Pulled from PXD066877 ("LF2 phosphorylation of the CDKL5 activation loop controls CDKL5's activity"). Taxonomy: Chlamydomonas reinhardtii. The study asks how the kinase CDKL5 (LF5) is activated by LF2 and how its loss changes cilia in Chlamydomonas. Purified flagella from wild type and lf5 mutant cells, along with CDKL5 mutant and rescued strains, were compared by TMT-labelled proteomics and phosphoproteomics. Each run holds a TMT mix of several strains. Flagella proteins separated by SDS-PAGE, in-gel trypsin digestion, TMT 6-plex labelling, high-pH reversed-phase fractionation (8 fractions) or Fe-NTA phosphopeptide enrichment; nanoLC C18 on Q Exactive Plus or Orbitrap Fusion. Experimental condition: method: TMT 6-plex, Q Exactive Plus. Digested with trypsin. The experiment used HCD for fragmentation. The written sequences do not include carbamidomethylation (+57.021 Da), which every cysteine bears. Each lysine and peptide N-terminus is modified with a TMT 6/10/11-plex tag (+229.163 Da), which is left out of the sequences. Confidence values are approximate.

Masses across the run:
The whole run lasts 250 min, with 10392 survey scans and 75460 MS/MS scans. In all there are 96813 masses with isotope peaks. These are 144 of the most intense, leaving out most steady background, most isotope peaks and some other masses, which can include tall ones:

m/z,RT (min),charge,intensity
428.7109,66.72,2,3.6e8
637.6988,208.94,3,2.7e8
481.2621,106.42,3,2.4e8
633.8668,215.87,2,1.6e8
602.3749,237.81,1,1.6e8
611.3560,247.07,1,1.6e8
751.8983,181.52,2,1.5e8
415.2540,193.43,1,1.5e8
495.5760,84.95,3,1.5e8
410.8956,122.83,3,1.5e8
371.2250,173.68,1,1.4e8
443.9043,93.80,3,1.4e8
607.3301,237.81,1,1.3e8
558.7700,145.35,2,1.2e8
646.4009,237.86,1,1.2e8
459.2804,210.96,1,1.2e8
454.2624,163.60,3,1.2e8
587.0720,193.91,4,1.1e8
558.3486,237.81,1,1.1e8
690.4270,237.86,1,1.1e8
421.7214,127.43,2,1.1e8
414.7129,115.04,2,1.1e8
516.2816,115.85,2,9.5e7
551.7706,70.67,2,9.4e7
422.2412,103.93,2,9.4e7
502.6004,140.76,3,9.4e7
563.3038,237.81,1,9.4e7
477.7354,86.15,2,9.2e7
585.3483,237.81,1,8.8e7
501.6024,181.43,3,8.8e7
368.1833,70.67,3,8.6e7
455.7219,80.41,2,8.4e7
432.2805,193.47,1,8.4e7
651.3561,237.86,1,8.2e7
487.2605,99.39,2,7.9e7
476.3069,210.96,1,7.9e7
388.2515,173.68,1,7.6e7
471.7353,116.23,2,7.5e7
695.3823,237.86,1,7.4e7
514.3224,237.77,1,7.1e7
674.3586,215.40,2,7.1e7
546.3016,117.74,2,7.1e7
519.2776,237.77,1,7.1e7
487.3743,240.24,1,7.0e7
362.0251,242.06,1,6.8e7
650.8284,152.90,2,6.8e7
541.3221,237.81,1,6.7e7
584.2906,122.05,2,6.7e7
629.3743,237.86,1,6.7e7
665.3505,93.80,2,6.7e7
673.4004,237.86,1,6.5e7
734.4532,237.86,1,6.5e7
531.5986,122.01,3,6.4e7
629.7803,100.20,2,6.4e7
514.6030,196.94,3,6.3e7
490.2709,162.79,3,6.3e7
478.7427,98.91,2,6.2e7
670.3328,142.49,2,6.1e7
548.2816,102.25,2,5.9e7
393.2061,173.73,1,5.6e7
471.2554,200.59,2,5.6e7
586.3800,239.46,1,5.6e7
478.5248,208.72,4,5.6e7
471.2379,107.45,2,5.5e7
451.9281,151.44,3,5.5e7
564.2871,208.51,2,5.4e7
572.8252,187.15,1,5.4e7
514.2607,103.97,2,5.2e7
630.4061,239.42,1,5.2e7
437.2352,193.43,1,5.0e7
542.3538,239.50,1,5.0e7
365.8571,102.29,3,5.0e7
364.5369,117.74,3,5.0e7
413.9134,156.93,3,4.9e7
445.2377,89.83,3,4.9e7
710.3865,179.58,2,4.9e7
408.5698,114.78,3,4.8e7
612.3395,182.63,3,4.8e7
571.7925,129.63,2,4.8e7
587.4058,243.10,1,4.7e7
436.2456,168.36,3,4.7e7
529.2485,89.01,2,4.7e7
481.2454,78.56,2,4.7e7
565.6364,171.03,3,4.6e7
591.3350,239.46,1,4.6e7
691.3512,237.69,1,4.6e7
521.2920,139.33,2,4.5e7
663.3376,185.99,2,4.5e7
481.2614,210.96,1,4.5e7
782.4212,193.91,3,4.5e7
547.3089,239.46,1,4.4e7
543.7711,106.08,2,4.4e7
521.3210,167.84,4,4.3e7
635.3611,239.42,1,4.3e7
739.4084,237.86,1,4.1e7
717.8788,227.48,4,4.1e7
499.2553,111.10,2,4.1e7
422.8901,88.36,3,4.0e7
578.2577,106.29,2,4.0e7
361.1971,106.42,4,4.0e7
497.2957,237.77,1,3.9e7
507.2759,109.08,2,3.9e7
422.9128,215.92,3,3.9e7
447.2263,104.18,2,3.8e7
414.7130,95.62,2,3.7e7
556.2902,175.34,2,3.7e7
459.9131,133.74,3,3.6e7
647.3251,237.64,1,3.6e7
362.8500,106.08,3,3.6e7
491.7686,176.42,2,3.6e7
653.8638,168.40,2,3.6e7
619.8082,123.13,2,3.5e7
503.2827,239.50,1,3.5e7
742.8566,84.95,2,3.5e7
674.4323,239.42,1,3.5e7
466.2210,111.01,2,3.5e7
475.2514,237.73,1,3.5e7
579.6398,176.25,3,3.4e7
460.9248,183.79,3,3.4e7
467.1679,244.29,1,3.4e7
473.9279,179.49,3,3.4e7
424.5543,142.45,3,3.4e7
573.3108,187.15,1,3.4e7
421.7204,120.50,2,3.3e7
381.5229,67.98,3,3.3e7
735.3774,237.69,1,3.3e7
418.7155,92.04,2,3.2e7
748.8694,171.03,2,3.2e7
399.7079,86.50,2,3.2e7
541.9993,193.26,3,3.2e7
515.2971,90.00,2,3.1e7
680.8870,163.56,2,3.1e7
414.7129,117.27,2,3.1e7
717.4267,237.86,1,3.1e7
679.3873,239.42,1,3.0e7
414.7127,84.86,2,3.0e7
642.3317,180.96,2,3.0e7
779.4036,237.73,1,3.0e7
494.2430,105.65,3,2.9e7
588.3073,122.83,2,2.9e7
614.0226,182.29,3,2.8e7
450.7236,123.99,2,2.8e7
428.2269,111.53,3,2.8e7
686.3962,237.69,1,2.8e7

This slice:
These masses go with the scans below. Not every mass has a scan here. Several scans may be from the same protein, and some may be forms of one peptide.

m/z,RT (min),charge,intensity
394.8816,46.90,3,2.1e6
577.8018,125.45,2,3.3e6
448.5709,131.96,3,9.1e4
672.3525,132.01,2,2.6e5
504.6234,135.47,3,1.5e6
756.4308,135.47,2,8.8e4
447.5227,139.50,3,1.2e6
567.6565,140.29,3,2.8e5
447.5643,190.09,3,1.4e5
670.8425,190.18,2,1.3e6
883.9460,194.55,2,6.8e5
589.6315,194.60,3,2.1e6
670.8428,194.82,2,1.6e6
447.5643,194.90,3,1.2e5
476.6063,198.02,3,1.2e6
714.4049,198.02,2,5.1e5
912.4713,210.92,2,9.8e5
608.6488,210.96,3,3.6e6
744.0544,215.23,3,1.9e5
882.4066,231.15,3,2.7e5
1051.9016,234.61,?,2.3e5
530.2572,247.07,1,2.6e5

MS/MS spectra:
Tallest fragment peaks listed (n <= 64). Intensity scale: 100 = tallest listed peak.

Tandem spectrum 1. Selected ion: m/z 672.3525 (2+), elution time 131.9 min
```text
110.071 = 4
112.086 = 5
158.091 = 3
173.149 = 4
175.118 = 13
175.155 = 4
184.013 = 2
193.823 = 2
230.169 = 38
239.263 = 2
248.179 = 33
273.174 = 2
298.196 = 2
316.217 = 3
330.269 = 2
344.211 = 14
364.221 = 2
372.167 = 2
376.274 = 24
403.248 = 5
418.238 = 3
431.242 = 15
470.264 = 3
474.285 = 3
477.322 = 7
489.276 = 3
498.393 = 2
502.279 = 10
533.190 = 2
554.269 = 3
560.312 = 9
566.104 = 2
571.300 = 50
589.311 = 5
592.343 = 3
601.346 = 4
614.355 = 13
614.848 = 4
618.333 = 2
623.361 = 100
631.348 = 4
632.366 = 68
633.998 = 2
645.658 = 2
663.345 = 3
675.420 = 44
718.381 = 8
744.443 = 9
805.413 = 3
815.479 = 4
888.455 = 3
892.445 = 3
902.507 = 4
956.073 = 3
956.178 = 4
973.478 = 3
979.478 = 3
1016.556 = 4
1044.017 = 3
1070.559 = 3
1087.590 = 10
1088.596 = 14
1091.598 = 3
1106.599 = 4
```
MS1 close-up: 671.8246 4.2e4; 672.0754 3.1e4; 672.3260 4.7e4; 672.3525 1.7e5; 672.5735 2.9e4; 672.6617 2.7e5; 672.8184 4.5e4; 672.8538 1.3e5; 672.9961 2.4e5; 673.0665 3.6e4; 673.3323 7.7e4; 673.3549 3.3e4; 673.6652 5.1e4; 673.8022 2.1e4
Match: NSAS[Phospho]PTTK
How sure: very likely, 85%
Protein: PAS domain-containing protein (CHLRE_17g698903v5, A0A2K3CNT5)
Peak identities:
- 230.169: whole tag
- 316.217: a1
- 344.211: b1
- 376.274: y1
- 403.248: a2
- 431.242: b2
- 474.285: a3
- 477.322: y2
- 502.279: b3
- 571.300: b4-H3PO4
- 623.361: p-H3PO4 2+
- 663.345: p-H2O 2+
- 675.420: y4
- 744.443: y5-H3PO4
- 815.479: y6-H3PO4
- 902.507: y7-H3PO4

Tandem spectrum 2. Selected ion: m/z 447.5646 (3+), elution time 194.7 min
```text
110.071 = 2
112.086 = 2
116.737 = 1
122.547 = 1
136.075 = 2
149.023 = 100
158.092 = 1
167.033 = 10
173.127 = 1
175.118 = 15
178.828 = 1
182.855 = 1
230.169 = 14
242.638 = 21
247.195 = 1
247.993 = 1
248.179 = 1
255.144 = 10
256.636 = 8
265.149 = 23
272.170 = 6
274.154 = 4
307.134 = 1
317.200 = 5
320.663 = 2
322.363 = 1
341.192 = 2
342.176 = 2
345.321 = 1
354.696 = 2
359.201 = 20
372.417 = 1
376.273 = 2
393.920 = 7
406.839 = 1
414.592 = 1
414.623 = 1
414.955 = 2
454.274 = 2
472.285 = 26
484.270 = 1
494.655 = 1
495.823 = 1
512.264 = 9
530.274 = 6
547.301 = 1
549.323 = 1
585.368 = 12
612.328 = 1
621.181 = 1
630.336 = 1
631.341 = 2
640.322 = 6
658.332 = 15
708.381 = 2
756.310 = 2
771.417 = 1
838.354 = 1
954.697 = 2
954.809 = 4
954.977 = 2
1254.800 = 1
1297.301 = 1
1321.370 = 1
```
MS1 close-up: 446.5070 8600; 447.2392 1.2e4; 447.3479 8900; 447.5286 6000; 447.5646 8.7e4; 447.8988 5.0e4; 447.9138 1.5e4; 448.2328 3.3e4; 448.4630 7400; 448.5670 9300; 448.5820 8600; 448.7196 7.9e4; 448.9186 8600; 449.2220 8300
Match: SSS[Phospho]GQLLSPR
How sure: toss-up, 60%
Close rivals: SS[Phospho]SGQLLSPR, toss-up, 40%
The fragments leave the site open.
Protein: PAS domain-containing protein (CHLRE_17g698903v5, A0A2K3CNT5)
Peak identities (best match):
- 112.086: R-NH3 immonium
- 158.092: y1-NH3
- 175.118: y1
- 230.169: whole tag
- 255.144: y2-NH3
- 272.170: y2
- 317.200: b1
- 341.192: y3-H2O
- 342.176: y3-NH3
- 359.201: y3
- 454.274: y4-H2O
- 472.285: y4
- 530.274: b4-H3PO4
- 585.368: y5
- 658.332: b5-H3PO4
- 756.310: b5
- 771.417: b6-H3PO4

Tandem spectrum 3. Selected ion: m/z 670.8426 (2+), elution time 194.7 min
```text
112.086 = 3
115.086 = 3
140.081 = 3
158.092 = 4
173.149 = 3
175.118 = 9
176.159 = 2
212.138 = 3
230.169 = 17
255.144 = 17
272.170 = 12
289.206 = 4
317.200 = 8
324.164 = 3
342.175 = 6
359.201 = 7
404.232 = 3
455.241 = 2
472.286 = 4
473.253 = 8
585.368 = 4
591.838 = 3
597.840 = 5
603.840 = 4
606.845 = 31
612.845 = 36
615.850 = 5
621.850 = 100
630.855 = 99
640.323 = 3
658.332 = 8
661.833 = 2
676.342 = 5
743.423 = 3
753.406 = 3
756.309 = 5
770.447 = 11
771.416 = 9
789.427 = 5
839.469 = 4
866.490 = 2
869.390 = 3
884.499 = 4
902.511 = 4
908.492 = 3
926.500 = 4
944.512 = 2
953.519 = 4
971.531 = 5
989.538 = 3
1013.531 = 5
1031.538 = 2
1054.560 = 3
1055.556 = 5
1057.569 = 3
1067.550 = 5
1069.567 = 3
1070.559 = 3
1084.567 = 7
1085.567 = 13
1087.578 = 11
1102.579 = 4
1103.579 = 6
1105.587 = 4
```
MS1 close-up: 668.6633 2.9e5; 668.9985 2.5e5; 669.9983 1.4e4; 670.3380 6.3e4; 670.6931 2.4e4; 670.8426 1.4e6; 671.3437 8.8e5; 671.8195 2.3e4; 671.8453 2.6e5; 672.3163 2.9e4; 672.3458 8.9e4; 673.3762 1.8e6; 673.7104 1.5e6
Match: SSS[Phospho]GQLLSPR
How sure: near certain, 98%
Protein: PAS domain-containing protein (CHLRE_17g698903v5, A0A2K3CNT5)
Peak identities:
- 112.086: R-NH3 immonium
- 158.092: y1-NH3
- 175.118: y1
- 230.169: whole tag
- 255.144: y2-NH3
- 272.170: y2
- 289.206: a1
- 317.200: b1
- 342.175: y3-NH3
- 359.201: y3
- 404.232: b2
- 472.286: y4
- 473.253: b3-H3PO4
- 585.368: y5
- 621.850: p-H3PO4 2+
- 658.332: b5-H3PO4
- 661.833: p-H2O 2+
- 756.309: b5
- 770.447: y7
- 771.416: b6-H3PO4
- 839.469: y8-H3PO4
- 869.390: b6
- 884.499: b7-H3PO4
- 926.500: y9-H3PO4
- 971.531: b8-H3PO4

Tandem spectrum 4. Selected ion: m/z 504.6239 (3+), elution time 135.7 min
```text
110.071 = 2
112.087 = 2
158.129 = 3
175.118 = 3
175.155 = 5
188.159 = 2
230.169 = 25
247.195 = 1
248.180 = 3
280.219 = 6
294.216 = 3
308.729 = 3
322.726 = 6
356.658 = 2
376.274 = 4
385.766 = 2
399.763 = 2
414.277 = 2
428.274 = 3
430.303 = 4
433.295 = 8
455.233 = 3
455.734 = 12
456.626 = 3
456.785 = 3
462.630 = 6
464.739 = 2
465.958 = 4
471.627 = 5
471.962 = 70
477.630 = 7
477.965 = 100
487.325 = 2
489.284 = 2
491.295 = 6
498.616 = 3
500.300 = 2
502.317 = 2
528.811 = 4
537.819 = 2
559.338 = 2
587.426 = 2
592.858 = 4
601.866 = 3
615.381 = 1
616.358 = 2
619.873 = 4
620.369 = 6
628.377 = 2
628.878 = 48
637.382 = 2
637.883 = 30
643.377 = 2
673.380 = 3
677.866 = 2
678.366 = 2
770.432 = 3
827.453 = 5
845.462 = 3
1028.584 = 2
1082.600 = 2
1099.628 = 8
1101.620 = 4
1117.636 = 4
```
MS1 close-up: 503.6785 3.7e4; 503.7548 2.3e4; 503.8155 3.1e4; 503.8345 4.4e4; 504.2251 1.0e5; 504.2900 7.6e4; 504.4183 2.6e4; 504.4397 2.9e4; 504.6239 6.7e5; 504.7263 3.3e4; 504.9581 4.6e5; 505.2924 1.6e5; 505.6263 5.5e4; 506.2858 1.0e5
Match: KGPGGGS[Phospho]GK
How sure: near certain, 99%
Protein: PAS domain-containing protein (CHLRE_17g698903v5, A0A2K3CNT5)
Peak identities:
- 230.169: whole tag
- 294.216: b1 2+
- 322.726: b2 2+
- 376.274: y1
- 399.763: b4 2+
- 428.274: b5 2+
- 433.295: y2
- 456.785: b6 2+
- 471.962: p-H3PO4 3+
- 491.295: b7-H3PO4 2+
- 498.616: p-H2O 3+
- 502.317: y3-H3PO4
- 559.338: y4-H3PO4
- 587.426: b1
- 616.358: y5-H3PO4
- 673.380: y6-H3PO4
- 770.432: y7-H3PO4
- 827.453: y8-H3PO4

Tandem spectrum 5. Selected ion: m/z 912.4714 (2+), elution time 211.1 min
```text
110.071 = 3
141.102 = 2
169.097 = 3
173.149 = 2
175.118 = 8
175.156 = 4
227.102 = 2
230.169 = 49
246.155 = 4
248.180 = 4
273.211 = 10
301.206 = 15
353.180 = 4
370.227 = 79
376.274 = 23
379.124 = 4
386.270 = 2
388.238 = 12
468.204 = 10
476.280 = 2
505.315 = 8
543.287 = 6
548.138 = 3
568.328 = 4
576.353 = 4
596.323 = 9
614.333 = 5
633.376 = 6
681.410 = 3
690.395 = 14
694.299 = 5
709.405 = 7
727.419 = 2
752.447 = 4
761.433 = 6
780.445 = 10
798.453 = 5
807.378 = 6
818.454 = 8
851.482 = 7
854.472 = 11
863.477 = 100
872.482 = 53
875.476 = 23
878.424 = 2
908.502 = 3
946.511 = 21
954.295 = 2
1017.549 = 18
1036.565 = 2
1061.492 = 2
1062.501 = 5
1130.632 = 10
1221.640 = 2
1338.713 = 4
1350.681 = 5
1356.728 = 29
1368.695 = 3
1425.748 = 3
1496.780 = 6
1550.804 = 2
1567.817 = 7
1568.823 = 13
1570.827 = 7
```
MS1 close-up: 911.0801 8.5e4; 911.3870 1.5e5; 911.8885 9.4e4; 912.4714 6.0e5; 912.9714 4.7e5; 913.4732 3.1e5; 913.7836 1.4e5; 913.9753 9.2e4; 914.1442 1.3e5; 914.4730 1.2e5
Match: AS[Phospho]PELAAGGAGGAEK
How sure: near certain, 99%
Protein: PAS domain-containing protein (CHLRE_17g698903v5, A0A2K3CNT5)
Peak identities:
- 227.102: PE internal
- 230.169: whole tag
- 273.211: a1
- 301.206: b1
- 370.227: b2-H3PO4
- 376.274: y1
- 468.204: b2
- 505.315: y2
- 576.353: y3
- 596.323: b4-H3PO4
- 633.376: y4
- 690.395: y5
- 694.299: b4
- 709.405: b5-H3PO4
- 761.433: y6
- 780.445: b6-H3PO4
- 807.378: b5
- 818.454: y7
- 851.482: b7-H3PO4
- 863.477: p-H3PO4 2+
- 875.476: y8
- 878.424: b6
- 908.502: b8-H3PO4
- 946.511: y9
- 1017.549: y10
- 1036.565: b10-H3PO4
- 1130.632: y11
- 1221.640: b13-H3PO4
- 1338.713: y13-H2O
- 1350.681: b14-H3PO4
- 1356.728: y13
- 1425.748: y14-H3PO4

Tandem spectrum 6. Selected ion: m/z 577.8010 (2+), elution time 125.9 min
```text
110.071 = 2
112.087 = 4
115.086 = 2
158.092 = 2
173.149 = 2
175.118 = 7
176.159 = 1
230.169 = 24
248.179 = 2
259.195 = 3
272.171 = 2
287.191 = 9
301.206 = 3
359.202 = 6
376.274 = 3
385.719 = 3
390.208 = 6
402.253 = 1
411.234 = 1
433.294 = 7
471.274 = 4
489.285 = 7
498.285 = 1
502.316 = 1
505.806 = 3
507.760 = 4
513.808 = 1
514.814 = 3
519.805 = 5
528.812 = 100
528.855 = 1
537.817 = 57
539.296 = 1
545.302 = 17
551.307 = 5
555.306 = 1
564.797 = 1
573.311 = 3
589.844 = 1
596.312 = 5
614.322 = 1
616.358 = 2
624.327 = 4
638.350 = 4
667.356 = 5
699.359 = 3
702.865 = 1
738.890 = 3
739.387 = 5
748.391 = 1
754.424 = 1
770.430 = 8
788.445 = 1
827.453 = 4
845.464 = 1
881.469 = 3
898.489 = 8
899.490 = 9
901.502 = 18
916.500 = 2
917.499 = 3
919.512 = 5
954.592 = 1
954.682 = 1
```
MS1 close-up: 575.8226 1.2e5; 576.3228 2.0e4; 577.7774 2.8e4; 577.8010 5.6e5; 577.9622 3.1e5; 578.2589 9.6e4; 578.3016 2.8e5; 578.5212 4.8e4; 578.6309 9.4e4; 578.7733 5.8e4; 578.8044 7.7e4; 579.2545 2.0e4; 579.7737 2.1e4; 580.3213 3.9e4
Match: GPGGGS[Phospho]GK
How sure: near certain, 99%
Protein: PAS domain-containing protein (CHLRE_17g698903v5, A0A2K3CNT5)
Peak identities:
- 230.169: whole tag
- 259.195: a1
- 287.191: b1
- 376.274: y1
- 385.719: y7-H3PO4 2+
- 433.294: y2
- 498.285: b4
- 502.316: y3-H3PO4
- 528.812: p-H3PO4 2+
- 555.306: b5
- 616.358: y5-H3PO4
- 624.327: b6-H3PO4
- 770.430: y7-H3PO4

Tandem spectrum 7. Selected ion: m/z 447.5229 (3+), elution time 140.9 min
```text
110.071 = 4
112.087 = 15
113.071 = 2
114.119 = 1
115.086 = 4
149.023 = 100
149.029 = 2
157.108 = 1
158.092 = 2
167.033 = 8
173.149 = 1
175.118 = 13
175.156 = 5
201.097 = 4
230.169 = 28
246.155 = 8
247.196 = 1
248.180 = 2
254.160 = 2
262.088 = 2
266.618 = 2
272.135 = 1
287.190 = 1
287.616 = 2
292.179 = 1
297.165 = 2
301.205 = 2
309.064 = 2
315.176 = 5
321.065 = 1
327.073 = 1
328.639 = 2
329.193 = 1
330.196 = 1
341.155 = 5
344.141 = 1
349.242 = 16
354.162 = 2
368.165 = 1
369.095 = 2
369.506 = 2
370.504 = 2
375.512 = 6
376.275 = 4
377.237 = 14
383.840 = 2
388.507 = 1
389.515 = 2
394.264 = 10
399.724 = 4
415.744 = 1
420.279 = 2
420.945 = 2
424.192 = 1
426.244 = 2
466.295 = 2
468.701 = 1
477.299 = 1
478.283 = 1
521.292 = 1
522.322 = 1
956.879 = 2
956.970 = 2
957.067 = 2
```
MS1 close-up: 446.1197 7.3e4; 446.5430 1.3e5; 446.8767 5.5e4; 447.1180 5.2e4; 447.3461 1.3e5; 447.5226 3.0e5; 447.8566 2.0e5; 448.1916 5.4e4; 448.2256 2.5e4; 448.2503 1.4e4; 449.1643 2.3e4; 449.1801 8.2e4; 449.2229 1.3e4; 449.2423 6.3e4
Match: none found

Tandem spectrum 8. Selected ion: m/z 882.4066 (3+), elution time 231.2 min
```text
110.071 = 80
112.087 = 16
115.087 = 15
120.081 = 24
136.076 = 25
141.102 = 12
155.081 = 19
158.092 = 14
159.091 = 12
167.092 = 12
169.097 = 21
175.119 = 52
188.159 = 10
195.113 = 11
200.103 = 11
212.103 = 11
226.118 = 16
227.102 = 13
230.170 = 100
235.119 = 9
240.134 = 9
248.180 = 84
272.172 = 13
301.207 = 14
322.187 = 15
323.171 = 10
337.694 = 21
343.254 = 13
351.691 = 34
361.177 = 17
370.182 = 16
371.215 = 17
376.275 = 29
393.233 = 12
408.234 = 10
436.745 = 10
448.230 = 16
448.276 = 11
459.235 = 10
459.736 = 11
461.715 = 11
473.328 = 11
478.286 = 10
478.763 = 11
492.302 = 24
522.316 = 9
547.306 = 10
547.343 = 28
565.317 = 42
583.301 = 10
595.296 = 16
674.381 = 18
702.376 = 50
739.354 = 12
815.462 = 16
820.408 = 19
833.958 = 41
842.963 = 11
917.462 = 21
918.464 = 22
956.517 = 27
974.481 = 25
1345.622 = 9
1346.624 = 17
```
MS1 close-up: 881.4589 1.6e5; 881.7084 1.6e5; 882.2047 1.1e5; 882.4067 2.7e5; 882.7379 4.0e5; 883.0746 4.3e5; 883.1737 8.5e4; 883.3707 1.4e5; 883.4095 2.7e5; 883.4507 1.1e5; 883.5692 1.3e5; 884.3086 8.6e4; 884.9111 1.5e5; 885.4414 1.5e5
Match: FTSHLGTNN[Deamidated]GGEQGPPQFGS[Phospho]FR
How sure: likely, 70%
Close rivals: FTSHLGTN[Deamidated]NGGEQGPPQFGS[Phospho]FR, long shot, 10%; FTSHLGTNNGGEQGPPQFGS[Phospho]FR at M+1, long shot, 5%
Either deamidation, or the instrument picked a heavier isotope.
Protein: PAS domain-containing protein (CHLRE_17g698903v5, A0A2K3CNT5)
Peak identities (best match):
- 110.071: H immonium
- 112.087: R-NH3 immonium
- 120.081: F immonium
- 158.092: y1-NH3
- 175.119: y1
- 230.170: whole tag
- 322.187: y2
- 323.171: PPQ internal
- 351.691: b4 2+
- 408.234: b5 2+
- 436.745: b6 2+
- 448.230: y4-H3PO4
- 459.235: y8-H3PO4 2+
- 459.736: y8-H3PO4 2+ M+1
- 478.286: b2
- 547.306: b3-H2O
- 565.317: b3
- 595.296: y5-H3PO4
- 674.381: a4
- 702.376: b4
- 815.462: b5
- 820.408: y7-H3PO4
- 917.462: y8-H3PO4
- 918.464: y8-H3PO4 M+1
- 974.481: y9-H3PO4
- 1345.622: y13-H3PO4

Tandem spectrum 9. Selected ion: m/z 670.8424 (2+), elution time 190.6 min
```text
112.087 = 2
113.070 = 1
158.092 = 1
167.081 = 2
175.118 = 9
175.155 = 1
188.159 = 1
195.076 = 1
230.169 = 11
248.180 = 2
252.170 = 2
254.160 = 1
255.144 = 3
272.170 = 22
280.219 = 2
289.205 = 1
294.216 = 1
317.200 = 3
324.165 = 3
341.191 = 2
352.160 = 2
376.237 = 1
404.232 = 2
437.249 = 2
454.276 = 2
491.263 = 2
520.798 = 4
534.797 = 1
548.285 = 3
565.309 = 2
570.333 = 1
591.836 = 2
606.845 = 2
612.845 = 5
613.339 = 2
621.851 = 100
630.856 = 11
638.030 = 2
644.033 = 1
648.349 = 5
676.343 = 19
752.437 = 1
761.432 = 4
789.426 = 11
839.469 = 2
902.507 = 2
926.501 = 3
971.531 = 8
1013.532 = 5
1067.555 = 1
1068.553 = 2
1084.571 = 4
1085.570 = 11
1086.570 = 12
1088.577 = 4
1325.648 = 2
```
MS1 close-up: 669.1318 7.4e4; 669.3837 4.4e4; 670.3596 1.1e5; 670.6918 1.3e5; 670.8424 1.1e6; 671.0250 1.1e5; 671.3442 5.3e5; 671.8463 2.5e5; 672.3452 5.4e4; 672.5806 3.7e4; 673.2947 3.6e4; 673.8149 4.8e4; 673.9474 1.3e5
The same precursor as scan 3, but 4 min earlier. A modification may sit on another residue here, which would move the fragments between the two sites. Recurring here: that scan's b1, b2, y1 and y2.
Match: SSSGQLLS[Phospho]PR
How sure: near certain, 99%
Protein: PAS domain-containing protein (CHLRE_17g698903v5, A0A2K3CNT5)
Peak identities:
- 112.087: R-NH3 immonium
- 158.092: y1-NH3
- 175.118: y1
- 230.169: whole tag
- 254.160: y2-H2O
- 255.144: y2-NH3
- 272.170: y2
- 289.205: a1
- 317.200: b1
- 324.165: y5-H2O 2+
- 341.191: y3-H3PO4
- 376.237: a2
- 404.232: b2
- 454.276: y4-H3PO4
- 491.263: b3
- 548.285: b4
- 621.851: p-H3PO4 2+
- 648.349: a5
- 676.343: b5
- 752.437: y7-H3PO4
- 761.432: a6
- 789.426: b6
- 839.469: y8-H3PO4
- 902.507: b7
- 926.501: y9-H3PO4
- 971.531: b8-H3PO4

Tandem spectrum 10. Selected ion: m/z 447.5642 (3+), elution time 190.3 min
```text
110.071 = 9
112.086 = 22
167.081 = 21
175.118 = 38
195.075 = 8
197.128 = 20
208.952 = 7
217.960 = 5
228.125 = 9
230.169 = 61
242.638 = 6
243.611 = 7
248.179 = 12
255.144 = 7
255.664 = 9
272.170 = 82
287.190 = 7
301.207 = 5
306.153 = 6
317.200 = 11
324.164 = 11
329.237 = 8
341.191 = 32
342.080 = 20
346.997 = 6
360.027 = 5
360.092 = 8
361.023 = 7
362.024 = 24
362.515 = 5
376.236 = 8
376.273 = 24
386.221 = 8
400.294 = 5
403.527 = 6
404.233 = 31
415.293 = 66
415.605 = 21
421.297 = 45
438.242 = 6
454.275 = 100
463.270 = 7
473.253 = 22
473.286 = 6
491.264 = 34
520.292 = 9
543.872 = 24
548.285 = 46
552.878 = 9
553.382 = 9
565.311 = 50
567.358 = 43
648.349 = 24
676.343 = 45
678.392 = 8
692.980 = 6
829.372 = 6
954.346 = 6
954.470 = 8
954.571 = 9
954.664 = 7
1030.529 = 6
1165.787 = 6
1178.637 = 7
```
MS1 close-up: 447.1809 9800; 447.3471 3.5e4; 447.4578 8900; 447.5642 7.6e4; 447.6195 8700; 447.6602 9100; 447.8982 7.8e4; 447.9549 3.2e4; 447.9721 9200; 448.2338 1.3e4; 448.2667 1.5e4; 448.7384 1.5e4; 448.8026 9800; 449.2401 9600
The same neutral mass as scan 3, in a different charge state, but 4 min earlier. A modification may sit on another residue here, which would move the fragments between the two sites. Recurring here: that scan's b1, b2, y1 and y2.
Match: SSSGQLLS[Phospho]PR
How sure: near certain, 99%
Protein: PAS domain-containing protein (CHLRE_17g698903v5, A0A2K3CNT5)
Peak identities:
- 112.086: R-NH3 immonium
- 175.118: y1
- 230.169: whole tag
- 255.144: y2-NH3
- 272.170: y2
- 317.200: b1
- 324.164: y5-H2O 2+
- 341.191: y3-H3PO4
- 376.236: a2
- 386.221: b2-H2O
- 404.233: b2
- 454.275: y4-H3PO4
- 463.270: a3
- 473.253: b3-H2O
- 491.264: b3
- 520.292: a4
- 548.285: b4
- 567.358: y5-H3PO4
- 648.349: a5
- 676.343: b5

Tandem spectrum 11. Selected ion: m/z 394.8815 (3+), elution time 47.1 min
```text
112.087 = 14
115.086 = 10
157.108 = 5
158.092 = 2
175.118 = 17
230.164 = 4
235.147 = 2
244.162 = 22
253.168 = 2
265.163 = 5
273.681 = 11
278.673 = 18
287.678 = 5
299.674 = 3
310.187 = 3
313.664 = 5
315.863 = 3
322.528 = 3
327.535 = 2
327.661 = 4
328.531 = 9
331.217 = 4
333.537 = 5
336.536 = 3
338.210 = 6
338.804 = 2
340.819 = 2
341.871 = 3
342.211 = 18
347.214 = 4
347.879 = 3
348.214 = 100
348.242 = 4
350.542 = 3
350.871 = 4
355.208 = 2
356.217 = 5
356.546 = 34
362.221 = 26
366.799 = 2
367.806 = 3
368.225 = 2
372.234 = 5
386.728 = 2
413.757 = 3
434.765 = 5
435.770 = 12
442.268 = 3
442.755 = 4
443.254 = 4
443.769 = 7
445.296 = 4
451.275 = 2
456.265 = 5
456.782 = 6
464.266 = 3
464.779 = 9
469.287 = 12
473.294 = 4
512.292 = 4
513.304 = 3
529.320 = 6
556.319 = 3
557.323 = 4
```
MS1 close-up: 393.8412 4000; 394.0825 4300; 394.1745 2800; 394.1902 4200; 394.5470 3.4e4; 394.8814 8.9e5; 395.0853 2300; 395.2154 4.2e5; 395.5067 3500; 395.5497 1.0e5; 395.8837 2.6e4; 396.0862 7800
Match: TRS[Phospho]PTRR
How sure: long shot, 30%
Protein: PAS domain-containing protein (CHLRE_17g698903v5, A0A2K3CNT5), if the peptide is right
Peak identities:
- 112.087: R-NH3 immonium
- 157.108: y1-H2O
- 158.092: y1-NH3
- 175.118: y1
- 244.162: b2 2+
- 265.163: y4 2+
- 278.673: b3-H3PO4 2+
- 299.674: y5-H3PO4 2+
- 327.661: b3 2+
- 331.217: b1
- 355.208: PTR internal
- 362.221: p-H3PO4 3+
- 512.292: y4-NH3
- 529.320: y4

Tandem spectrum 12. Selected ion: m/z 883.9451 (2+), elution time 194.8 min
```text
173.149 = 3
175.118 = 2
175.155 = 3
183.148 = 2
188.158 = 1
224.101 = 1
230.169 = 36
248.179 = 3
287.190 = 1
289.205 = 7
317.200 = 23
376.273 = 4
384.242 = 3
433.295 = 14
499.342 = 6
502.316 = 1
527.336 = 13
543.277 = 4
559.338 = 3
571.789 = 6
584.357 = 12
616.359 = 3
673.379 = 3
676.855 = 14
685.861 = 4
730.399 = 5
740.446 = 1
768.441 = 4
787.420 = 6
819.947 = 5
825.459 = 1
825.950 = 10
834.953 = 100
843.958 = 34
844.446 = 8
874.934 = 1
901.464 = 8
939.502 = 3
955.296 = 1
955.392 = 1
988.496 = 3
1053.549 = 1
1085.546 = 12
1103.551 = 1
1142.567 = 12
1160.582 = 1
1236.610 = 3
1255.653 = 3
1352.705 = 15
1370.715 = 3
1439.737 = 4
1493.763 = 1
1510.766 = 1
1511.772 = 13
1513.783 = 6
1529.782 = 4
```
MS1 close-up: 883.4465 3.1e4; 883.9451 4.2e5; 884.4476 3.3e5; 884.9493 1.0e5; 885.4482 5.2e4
Match: SPLGPSGGGGGGGS[Phospho]GK
How sure: near certain, 99%
Protein: PAS domain-containing protein (CHLRE_17g698903v5, A0A2K3CNT5)
Peak identities:
- 230.169: whole tag
- 289.205: a1
- 317.200: b1
- 376.273: y1
- 433.295: y2
- 499.342: a3
- 502.316: y3-H3PO4
- 527.336: b3
- 543.277: y12-H3PO4 2+
- 559.338: y4-H3PO4
- 571.789: y13-H3PO4 2+
- 584.357: b4
- 616.359: y5-H3PO4
- 673.379: y6-H3PO4
- 676.855: y15-H3PO4 2+
- 730.399: y7-H3PO4
- 740.446: a6
- 768.441: b6
- 787.420: y8-H3PO4
- 825.459: b7
- 834.953: p-H3PO4 2+
- 844.446: y9-H3PO4
- 874.934: p-H2O 2+
- 901.464: y10-H3PO4
- 939.502: b9
- 988.496: y11-H3PO4
- 1053.549: b11
- 1085.546: y12-H3PO4
- 1142.567: y13-H3PO4
- 1236.610: b14-H3PO4
- 1255.653: y14-H3PO4
- 1352.705: y15-H3PO4

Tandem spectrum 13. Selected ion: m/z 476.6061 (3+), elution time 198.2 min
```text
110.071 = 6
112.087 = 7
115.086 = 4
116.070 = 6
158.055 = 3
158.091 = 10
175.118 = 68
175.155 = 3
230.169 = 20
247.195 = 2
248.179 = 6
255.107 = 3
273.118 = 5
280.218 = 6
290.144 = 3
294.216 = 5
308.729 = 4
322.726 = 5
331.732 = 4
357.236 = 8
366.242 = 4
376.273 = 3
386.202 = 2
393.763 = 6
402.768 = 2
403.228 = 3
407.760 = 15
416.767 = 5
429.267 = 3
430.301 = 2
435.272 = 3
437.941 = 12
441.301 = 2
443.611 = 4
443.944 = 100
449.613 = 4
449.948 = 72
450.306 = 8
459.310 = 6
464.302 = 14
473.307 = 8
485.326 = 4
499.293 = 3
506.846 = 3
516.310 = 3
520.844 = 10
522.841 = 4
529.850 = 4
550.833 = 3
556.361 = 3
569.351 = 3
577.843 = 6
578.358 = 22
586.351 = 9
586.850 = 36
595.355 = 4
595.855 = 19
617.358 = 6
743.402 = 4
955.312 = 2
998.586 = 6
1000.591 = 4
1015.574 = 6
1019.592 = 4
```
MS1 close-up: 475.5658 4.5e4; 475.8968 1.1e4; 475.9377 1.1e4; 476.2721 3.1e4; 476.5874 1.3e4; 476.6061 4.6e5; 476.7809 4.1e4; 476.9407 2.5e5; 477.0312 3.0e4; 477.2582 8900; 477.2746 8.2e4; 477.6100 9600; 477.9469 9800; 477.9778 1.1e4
Match: KGS[Phospho]TLLDR
How sure: very likely, 95%
Protein: PAS domain-containing protein (CHLRE_17g698903v5, A0A2K3CNT5)
Peak identities:
- 112.087: R-NH3 immonium
- 158.091: y1-NH3
- 175.118: y1
- 230.169: whole tag
- 273.118: y2-NH3
- 290.144: y2
- 294.216: b1 2+
- 322.726: b2 2+
- 357.236: b3-H3PO4 2+
- 386.202: y3-NH3
- 403.228: y3
- 407.760: b4-H3PO4 2+
- 443.944: p-H3PO4 3+
- 464.302: b5-H3PO4 2+
- 516.310: y4
- 520.844: b6-H3PO4 2+
- 578.358: b7-H3PO4 2+
- 617.358: y5
- 743.402: y7-H3PO4

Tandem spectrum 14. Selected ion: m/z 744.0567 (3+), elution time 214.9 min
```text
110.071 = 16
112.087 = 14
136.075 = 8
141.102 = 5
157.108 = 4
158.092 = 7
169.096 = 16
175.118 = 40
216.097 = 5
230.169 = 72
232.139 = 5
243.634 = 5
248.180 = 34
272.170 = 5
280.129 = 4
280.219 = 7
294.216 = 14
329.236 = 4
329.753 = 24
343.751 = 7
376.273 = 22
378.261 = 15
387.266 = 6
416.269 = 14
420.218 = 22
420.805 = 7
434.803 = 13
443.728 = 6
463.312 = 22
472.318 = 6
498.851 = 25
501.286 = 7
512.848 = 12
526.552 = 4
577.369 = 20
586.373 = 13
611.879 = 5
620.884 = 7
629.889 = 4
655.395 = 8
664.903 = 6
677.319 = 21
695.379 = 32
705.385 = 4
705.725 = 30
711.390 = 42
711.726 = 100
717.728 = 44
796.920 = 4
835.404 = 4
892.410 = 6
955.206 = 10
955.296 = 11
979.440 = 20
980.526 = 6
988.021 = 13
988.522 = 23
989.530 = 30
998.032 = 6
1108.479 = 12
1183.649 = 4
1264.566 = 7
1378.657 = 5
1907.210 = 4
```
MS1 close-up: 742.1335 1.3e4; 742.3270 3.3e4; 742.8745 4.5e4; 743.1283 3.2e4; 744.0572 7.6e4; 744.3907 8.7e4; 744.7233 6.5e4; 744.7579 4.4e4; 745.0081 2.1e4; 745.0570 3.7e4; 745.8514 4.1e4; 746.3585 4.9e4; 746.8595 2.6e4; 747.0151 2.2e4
Match: KVS[Phospho]LGVESSQGAESTGR
How sure: near certain, 99%
Protein: PAS domain-containing protein (CHLRE_17g698903v5, A0A2K3CNT5)
Peak identities:
- 112.087: R-NH3 immonium
- 157.108: y1-H2O
- 158.092: y1-NH3
- 175.118: y1
- 230.169: whole tag
- 232.139: y2
- 294.216: b1 2+
- 343.751: b2 2+
- 378.261: b3-H3PO4 2+
- 420.218: y4
- 434.803: b4-H3PO4 2+
- 463.312: b5-H3PO4 2+
- 512.848: b6-H3PO4 2+
- 577.369: b7-H3PO4 2+
- 620.884: b8-H3PO4 2+
- 677.319: y7
- 711.390: p-H3PO4 3+
- 711.726: p-H3PO4 3+ M+1
- 796.920: b11-H2O 2+
- 892.410: y9
- 979.440: y10
- 1108.479: y11
- 1264.566: y13

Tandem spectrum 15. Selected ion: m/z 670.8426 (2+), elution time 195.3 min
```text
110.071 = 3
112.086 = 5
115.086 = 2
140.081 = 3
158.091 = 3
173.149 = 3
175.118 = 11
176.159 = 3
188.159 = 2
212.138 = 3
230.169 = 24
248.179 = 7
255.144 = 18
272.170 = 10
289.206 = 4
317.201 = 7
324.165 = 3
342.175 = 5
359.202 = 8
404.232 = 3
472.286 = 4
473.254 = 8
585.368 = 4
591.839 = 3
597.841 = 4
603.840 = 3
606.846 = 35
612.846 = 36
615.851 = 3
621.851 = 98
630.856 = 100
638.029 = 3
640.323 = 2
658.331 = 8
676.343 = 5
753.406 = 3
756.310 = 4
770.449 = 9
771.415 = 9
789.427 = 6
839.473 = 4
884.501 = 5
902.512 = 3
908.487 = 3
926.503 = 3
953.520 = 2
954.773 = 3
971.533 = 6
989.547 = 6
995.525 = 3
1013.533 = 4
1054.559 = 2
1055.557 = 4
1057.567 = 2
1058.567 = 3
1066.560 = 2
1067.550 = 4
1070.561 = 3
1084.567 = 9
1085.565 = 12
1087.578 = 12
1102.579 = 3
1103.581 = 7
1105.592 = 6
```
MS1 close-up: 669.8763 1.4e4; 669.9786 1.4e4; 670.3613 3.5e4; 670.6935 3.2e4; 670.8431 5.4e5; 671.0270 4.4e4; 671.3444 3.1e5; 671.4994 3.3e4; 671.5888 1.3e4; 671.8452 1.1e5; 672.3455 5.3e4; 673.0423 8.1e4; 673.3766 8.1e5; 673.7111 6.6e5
The same precursor as scan 3. Recurring here: that scan's b2, b5, y1, y2, y3, y4, y5 and y7.
Match: SSS[Phospho]GQLLSPR
How sure: near certain, 98%
Protein: PAS domain-containing protein (CHLRE_17g698903v5, A0A2K3CNT5)
Peak identities:
- 112.086: R-NH3 immonium
- 158.091: y1-NH3
- 175.118: y1
- 230.169: whole tag
- 255.144: y2-NH3
- 272.170: y2
- 289.206: a1
- 317.201: b1
- 342.175: y3-NH3
- 359.202: y3
- 404.232: b2
- 472.286: y4
- 473.254: b3-H3PO4
- 585.368: y5
- 621.851: p-H3PO4 2+
- 658.331: b5-H3PO4
- 756.310: b5
- 770.449: y7
- 771.415: b6-H3PO4
- 839.473: y8-H3PO4
- 884.501: b7-H3PO4
- 926.503: y9-H3PO4
- 971.533: b8-H3PO4

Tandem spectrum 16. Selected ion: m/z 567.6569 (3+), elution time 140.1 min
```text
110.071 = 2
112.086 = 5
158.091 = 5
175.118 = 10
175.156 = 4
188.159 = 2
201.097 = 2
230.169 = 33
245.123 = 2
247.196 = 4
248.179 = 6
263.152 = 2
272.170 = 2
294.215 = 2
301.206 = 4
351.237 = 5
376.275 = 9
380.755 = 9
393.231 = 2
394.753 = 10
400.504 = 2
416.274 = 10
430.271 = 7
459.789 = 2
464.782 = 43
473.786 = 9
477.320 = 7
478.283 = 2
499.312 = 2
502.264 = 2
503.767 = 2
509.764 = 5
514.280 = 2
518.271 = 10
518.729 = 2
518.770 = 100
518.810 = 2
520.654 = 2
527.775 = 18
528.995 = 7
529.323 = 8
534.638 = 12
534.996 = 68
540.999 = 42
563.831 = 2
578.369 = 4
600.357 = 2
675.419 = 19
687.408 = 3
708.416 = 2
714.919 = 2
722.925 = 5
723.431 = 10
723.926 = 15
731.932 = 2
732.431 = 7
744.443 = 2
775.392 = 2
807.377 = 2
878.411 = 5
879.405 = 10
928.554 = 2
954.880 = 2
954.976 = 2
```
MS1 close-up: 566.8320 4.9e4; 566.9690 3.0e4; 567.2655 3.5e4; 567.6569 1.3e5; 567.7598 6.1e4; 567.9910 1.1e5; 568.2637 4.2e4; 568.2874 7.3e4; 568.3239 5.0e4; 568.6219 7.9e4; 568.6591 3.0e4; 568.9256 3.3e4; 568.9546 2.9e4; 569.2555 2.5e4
Against scan 1, this peptide measures about 357.26 Da heavier. Shared peaks include scan 1's y1, y2 and y4.
Match: KNSAS[Phospho]PTTK
How sure: near certain, 99%
Protein: PAS domain-containing protein (CHLRE_17g698903v5, A0A2K3CNT5)
Peak identities:
- 230.169: whole tag
- 294.215: b1 2+
- 351.237: b2 2+
- 376.275: y1
- 394.753: b3 2+
- 430.271: b4 2+
- 464.782: b5-H3PO4 2+
- 477.320: y2
- 534.996: p-H3PO4 3+
- 563.831: b7-H3PO4 2+
- 578.369: y3
- 675.419: y4
- 744.443: y5-H3PO4
- 928.554: b5-H3PO4

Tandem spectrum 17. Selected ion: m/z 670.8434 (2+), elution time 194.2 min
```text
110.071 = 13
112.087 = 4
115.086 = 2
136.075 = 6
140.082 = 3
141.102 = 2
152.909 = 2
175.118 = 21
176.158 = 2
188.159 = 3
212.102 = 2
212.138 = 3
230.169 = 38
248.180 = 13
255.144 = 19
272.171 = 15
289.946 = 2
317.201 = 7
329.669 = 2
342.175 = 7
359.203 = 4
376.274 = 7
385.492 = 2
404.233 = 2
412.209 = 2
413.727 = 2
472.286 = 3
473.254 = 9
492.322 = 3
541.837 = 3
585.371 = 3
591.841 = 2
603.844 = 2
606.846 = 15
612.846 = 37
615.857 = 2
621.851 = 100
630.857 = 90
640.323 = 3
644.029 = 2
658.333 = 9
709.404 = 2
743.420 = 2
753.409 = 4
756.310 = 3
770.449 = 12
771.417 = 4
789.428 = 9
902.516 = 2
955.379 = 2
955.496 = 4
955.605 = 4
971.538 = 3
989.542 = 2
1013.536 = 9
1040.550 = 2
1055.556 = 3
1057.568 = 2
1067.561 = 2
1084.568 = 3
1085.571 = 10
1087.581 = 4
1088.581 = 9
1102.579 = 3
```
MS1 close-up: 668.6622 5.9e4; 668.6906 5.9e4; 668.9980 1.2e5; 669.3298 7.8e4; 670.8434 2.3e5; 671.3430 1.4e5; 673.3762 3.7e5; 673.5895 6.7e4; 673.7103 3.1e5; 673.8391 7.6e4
The same neutral mass as scan 10, at another charge, but 4 min later. A modification may sit on another residue here, which would move the fragments between the two sites. The peaks in common include that scan's b1, b2, y1 and y2.
Match: SSS[Phospho]GQLLSPR
How sure: near certain, 98%
Protein: PAS domain-containing protein (CHLRE_17g698903v5, A0A2K3CNT5)
Peak identities:
- 112.087: R-NH3 immonium
- 175.118: y1
- 230.169: whole tag
- 255.144: y2-NH3
- 272.171: y2
- 317.201: b1
- 342.175: y3-NH3
- 359.203: y3
- 404.233: b2
- 472.286: y4
- 473.254: b3-H3PO4
- 585.371: y5
- 621.851: p-H3PO4 2+
- 658.333: b5-H3PO4
- 756.310: b5
- 770.449: y7
- 771.417: b6-H3PO4
- 971.538: b8-H3PO4

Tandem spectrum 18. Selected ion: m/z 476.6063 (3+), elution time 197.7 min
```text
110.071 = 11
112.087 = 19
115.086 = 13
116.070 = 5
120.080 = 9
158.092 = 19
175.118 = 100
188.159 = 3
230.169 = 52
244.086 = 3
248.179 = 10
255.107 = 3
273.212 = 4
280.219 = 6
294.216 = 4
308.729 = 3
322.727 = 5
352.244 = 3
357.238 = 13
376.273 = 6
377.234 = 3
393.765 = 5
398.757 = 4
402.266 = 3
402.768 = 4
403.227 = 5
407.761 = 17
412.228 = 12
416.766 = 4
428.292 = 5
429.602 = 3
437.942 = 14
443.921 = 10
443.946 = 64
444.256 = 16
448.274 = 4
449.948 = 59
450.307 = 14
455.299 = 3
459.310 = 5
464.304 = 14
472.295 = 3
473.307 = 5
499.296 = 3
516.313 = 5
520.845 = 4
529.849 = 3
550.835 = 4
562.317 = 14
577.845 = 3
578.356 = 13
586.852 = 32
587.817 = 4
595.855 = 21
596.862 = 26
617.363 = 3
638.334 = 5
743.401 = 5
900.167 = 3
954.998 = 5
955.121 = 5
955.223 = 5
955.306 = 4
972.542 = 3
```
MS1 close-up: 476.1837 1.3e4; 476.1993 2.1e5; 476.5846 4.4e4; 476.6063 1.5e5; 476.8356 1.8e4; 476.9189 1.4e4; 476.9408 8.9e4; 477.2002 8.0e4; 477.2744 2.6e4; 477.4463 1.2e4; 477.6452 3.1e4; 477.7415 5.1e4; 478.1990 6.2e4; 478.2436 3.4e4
The same precursor as scan 13. Shared peaks include that scan's b1 2+, b2 2+, y1, y3, y4 and y5.
Match: KGS[Phospho]TLLDR
How sure: very likely, 95%
Protein: PAS domain-containing protein (CHLRE_17g698903v5, A0A2K3CNT5)
Peak identities:
- 112.087: R-NH3 immonium
- 158.092: y1-NH3
- 175.118: y1
- 230.169: whole tag
- 294.216: b1 2+
- 322.727: b2 2+
- 357.238: b3-H3PO4 2+
- 403.227: y3
- 407.761: b4-H3PO4 2+
- 443.946: p-H3PO4 3+
- 464.304: b5-H3PO4 2+
- 516.313: y4
- 520.845: b6-H3PO4 2+
- 578.356: b7-H3PO4 2+
- 617.363: y5
- 743.401: y7-H3PO4

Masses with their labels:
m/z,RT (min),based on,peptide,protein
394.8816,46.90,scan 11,TRS[Phospho]PTRR (only a guess),"PAS domain-containing protein (A0A2K3CNT5), if the peptide is right"
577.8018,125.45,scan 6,GPGGGS[Phospho]GK,PAS domain-containing protein (A0A2K3CNT5)
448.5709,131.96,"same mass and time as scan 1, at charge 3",NSAS[Phospho]PTTK,PAS domain-containing protein (A0A2K3CNT5)
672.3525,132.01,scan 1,NSAS[Phospho]PTTK,PAS domain-containing protein (A0A2K3CNT5)
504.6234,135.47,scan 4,KGPGGGS[Phospho]GK,PAS domain-containing protein (A0A2K3CNT5)
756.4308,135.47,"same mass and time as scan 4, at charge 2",KGPGGGS[Phospho]GK,PAS domain-containing protein (A0A2K3CNT5)
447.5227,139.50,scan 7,unknown,-
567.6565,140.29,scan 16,KNSAS[Phospho]PTTK,PAS domain-containing protein (A0A2K3CNT5)
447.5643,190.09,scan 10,SSSGQLLS[Phospho]PR,PAS domain-containing protein (A0A2K3CNT5)
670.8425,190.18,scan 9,SSSGQLLS[Phospho]PR,PAS domain-containing protein (A0A2K3CNT5)
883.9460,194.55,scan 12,SPLGPSGGGGGGGS[Phospho]GK,PAS domain-containing protein (A0A2K3CNT5)
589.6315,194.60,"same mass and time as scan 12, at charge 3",SPLGPSGGGGGGGS[Phospho]GK,PAS domain-containing protein (A0A2K3CNT5)
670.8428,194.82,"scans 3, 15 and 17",SSS[Phospho]GQLLSPR,PAS domain-containing protein (A0A2K3CNT5)
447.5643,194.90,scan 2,SSS[Phospho]GQLLSPR (site uncertain),PAS domain-containing protein (A0A2K3CNT5)
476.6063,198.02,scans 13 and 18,KGS[Phospho]TLLDR,PAS domain-containing protein (A0A2K3CNT5)
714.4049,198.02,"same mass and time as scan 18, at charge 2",KGS[Phospho]TLLDR,PAS domain-containing protein (A0A2K3CNT5)
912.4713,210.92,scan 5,AS[Phospho]PELAAGGAGGAEK,PAS domain-containing protein (A0A2K3CNT5)
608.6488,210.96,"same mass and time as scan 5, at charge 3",AS[Phospho]PELAAGGAGGAEK,PAS domain-containing protein (A0A2K3CNT5)
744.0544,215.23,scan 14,KVS[Phospho]LGVESSQGAESTGR,PAS domain-containing protein (A0A2K3CNT5)
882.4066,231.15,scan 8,FTSHLGTNN[Deamidated]GGEQGPPQFGS[Phospho]FR (uncertain),PAS domain-containing protein (A0A2K3CNT5)
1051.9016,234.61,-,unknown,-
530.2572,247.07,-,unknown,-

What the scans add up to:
- Scans 1, 2, 3, 4, 5, 6, 8, 9, 10, 12, 13, 14, 15, 16, 17 and 18: 10 peptides of PAS domain-containing protein (CHLRE_17g698903v5, A0A2K3CNT5). These scans cover residues 1832-1841, 2249-2257, 2275-2299, 2330-2344, 3381-3402, 3435-3450 and 3474-3482 of its 3486 residues. Scan 11 may belong here too.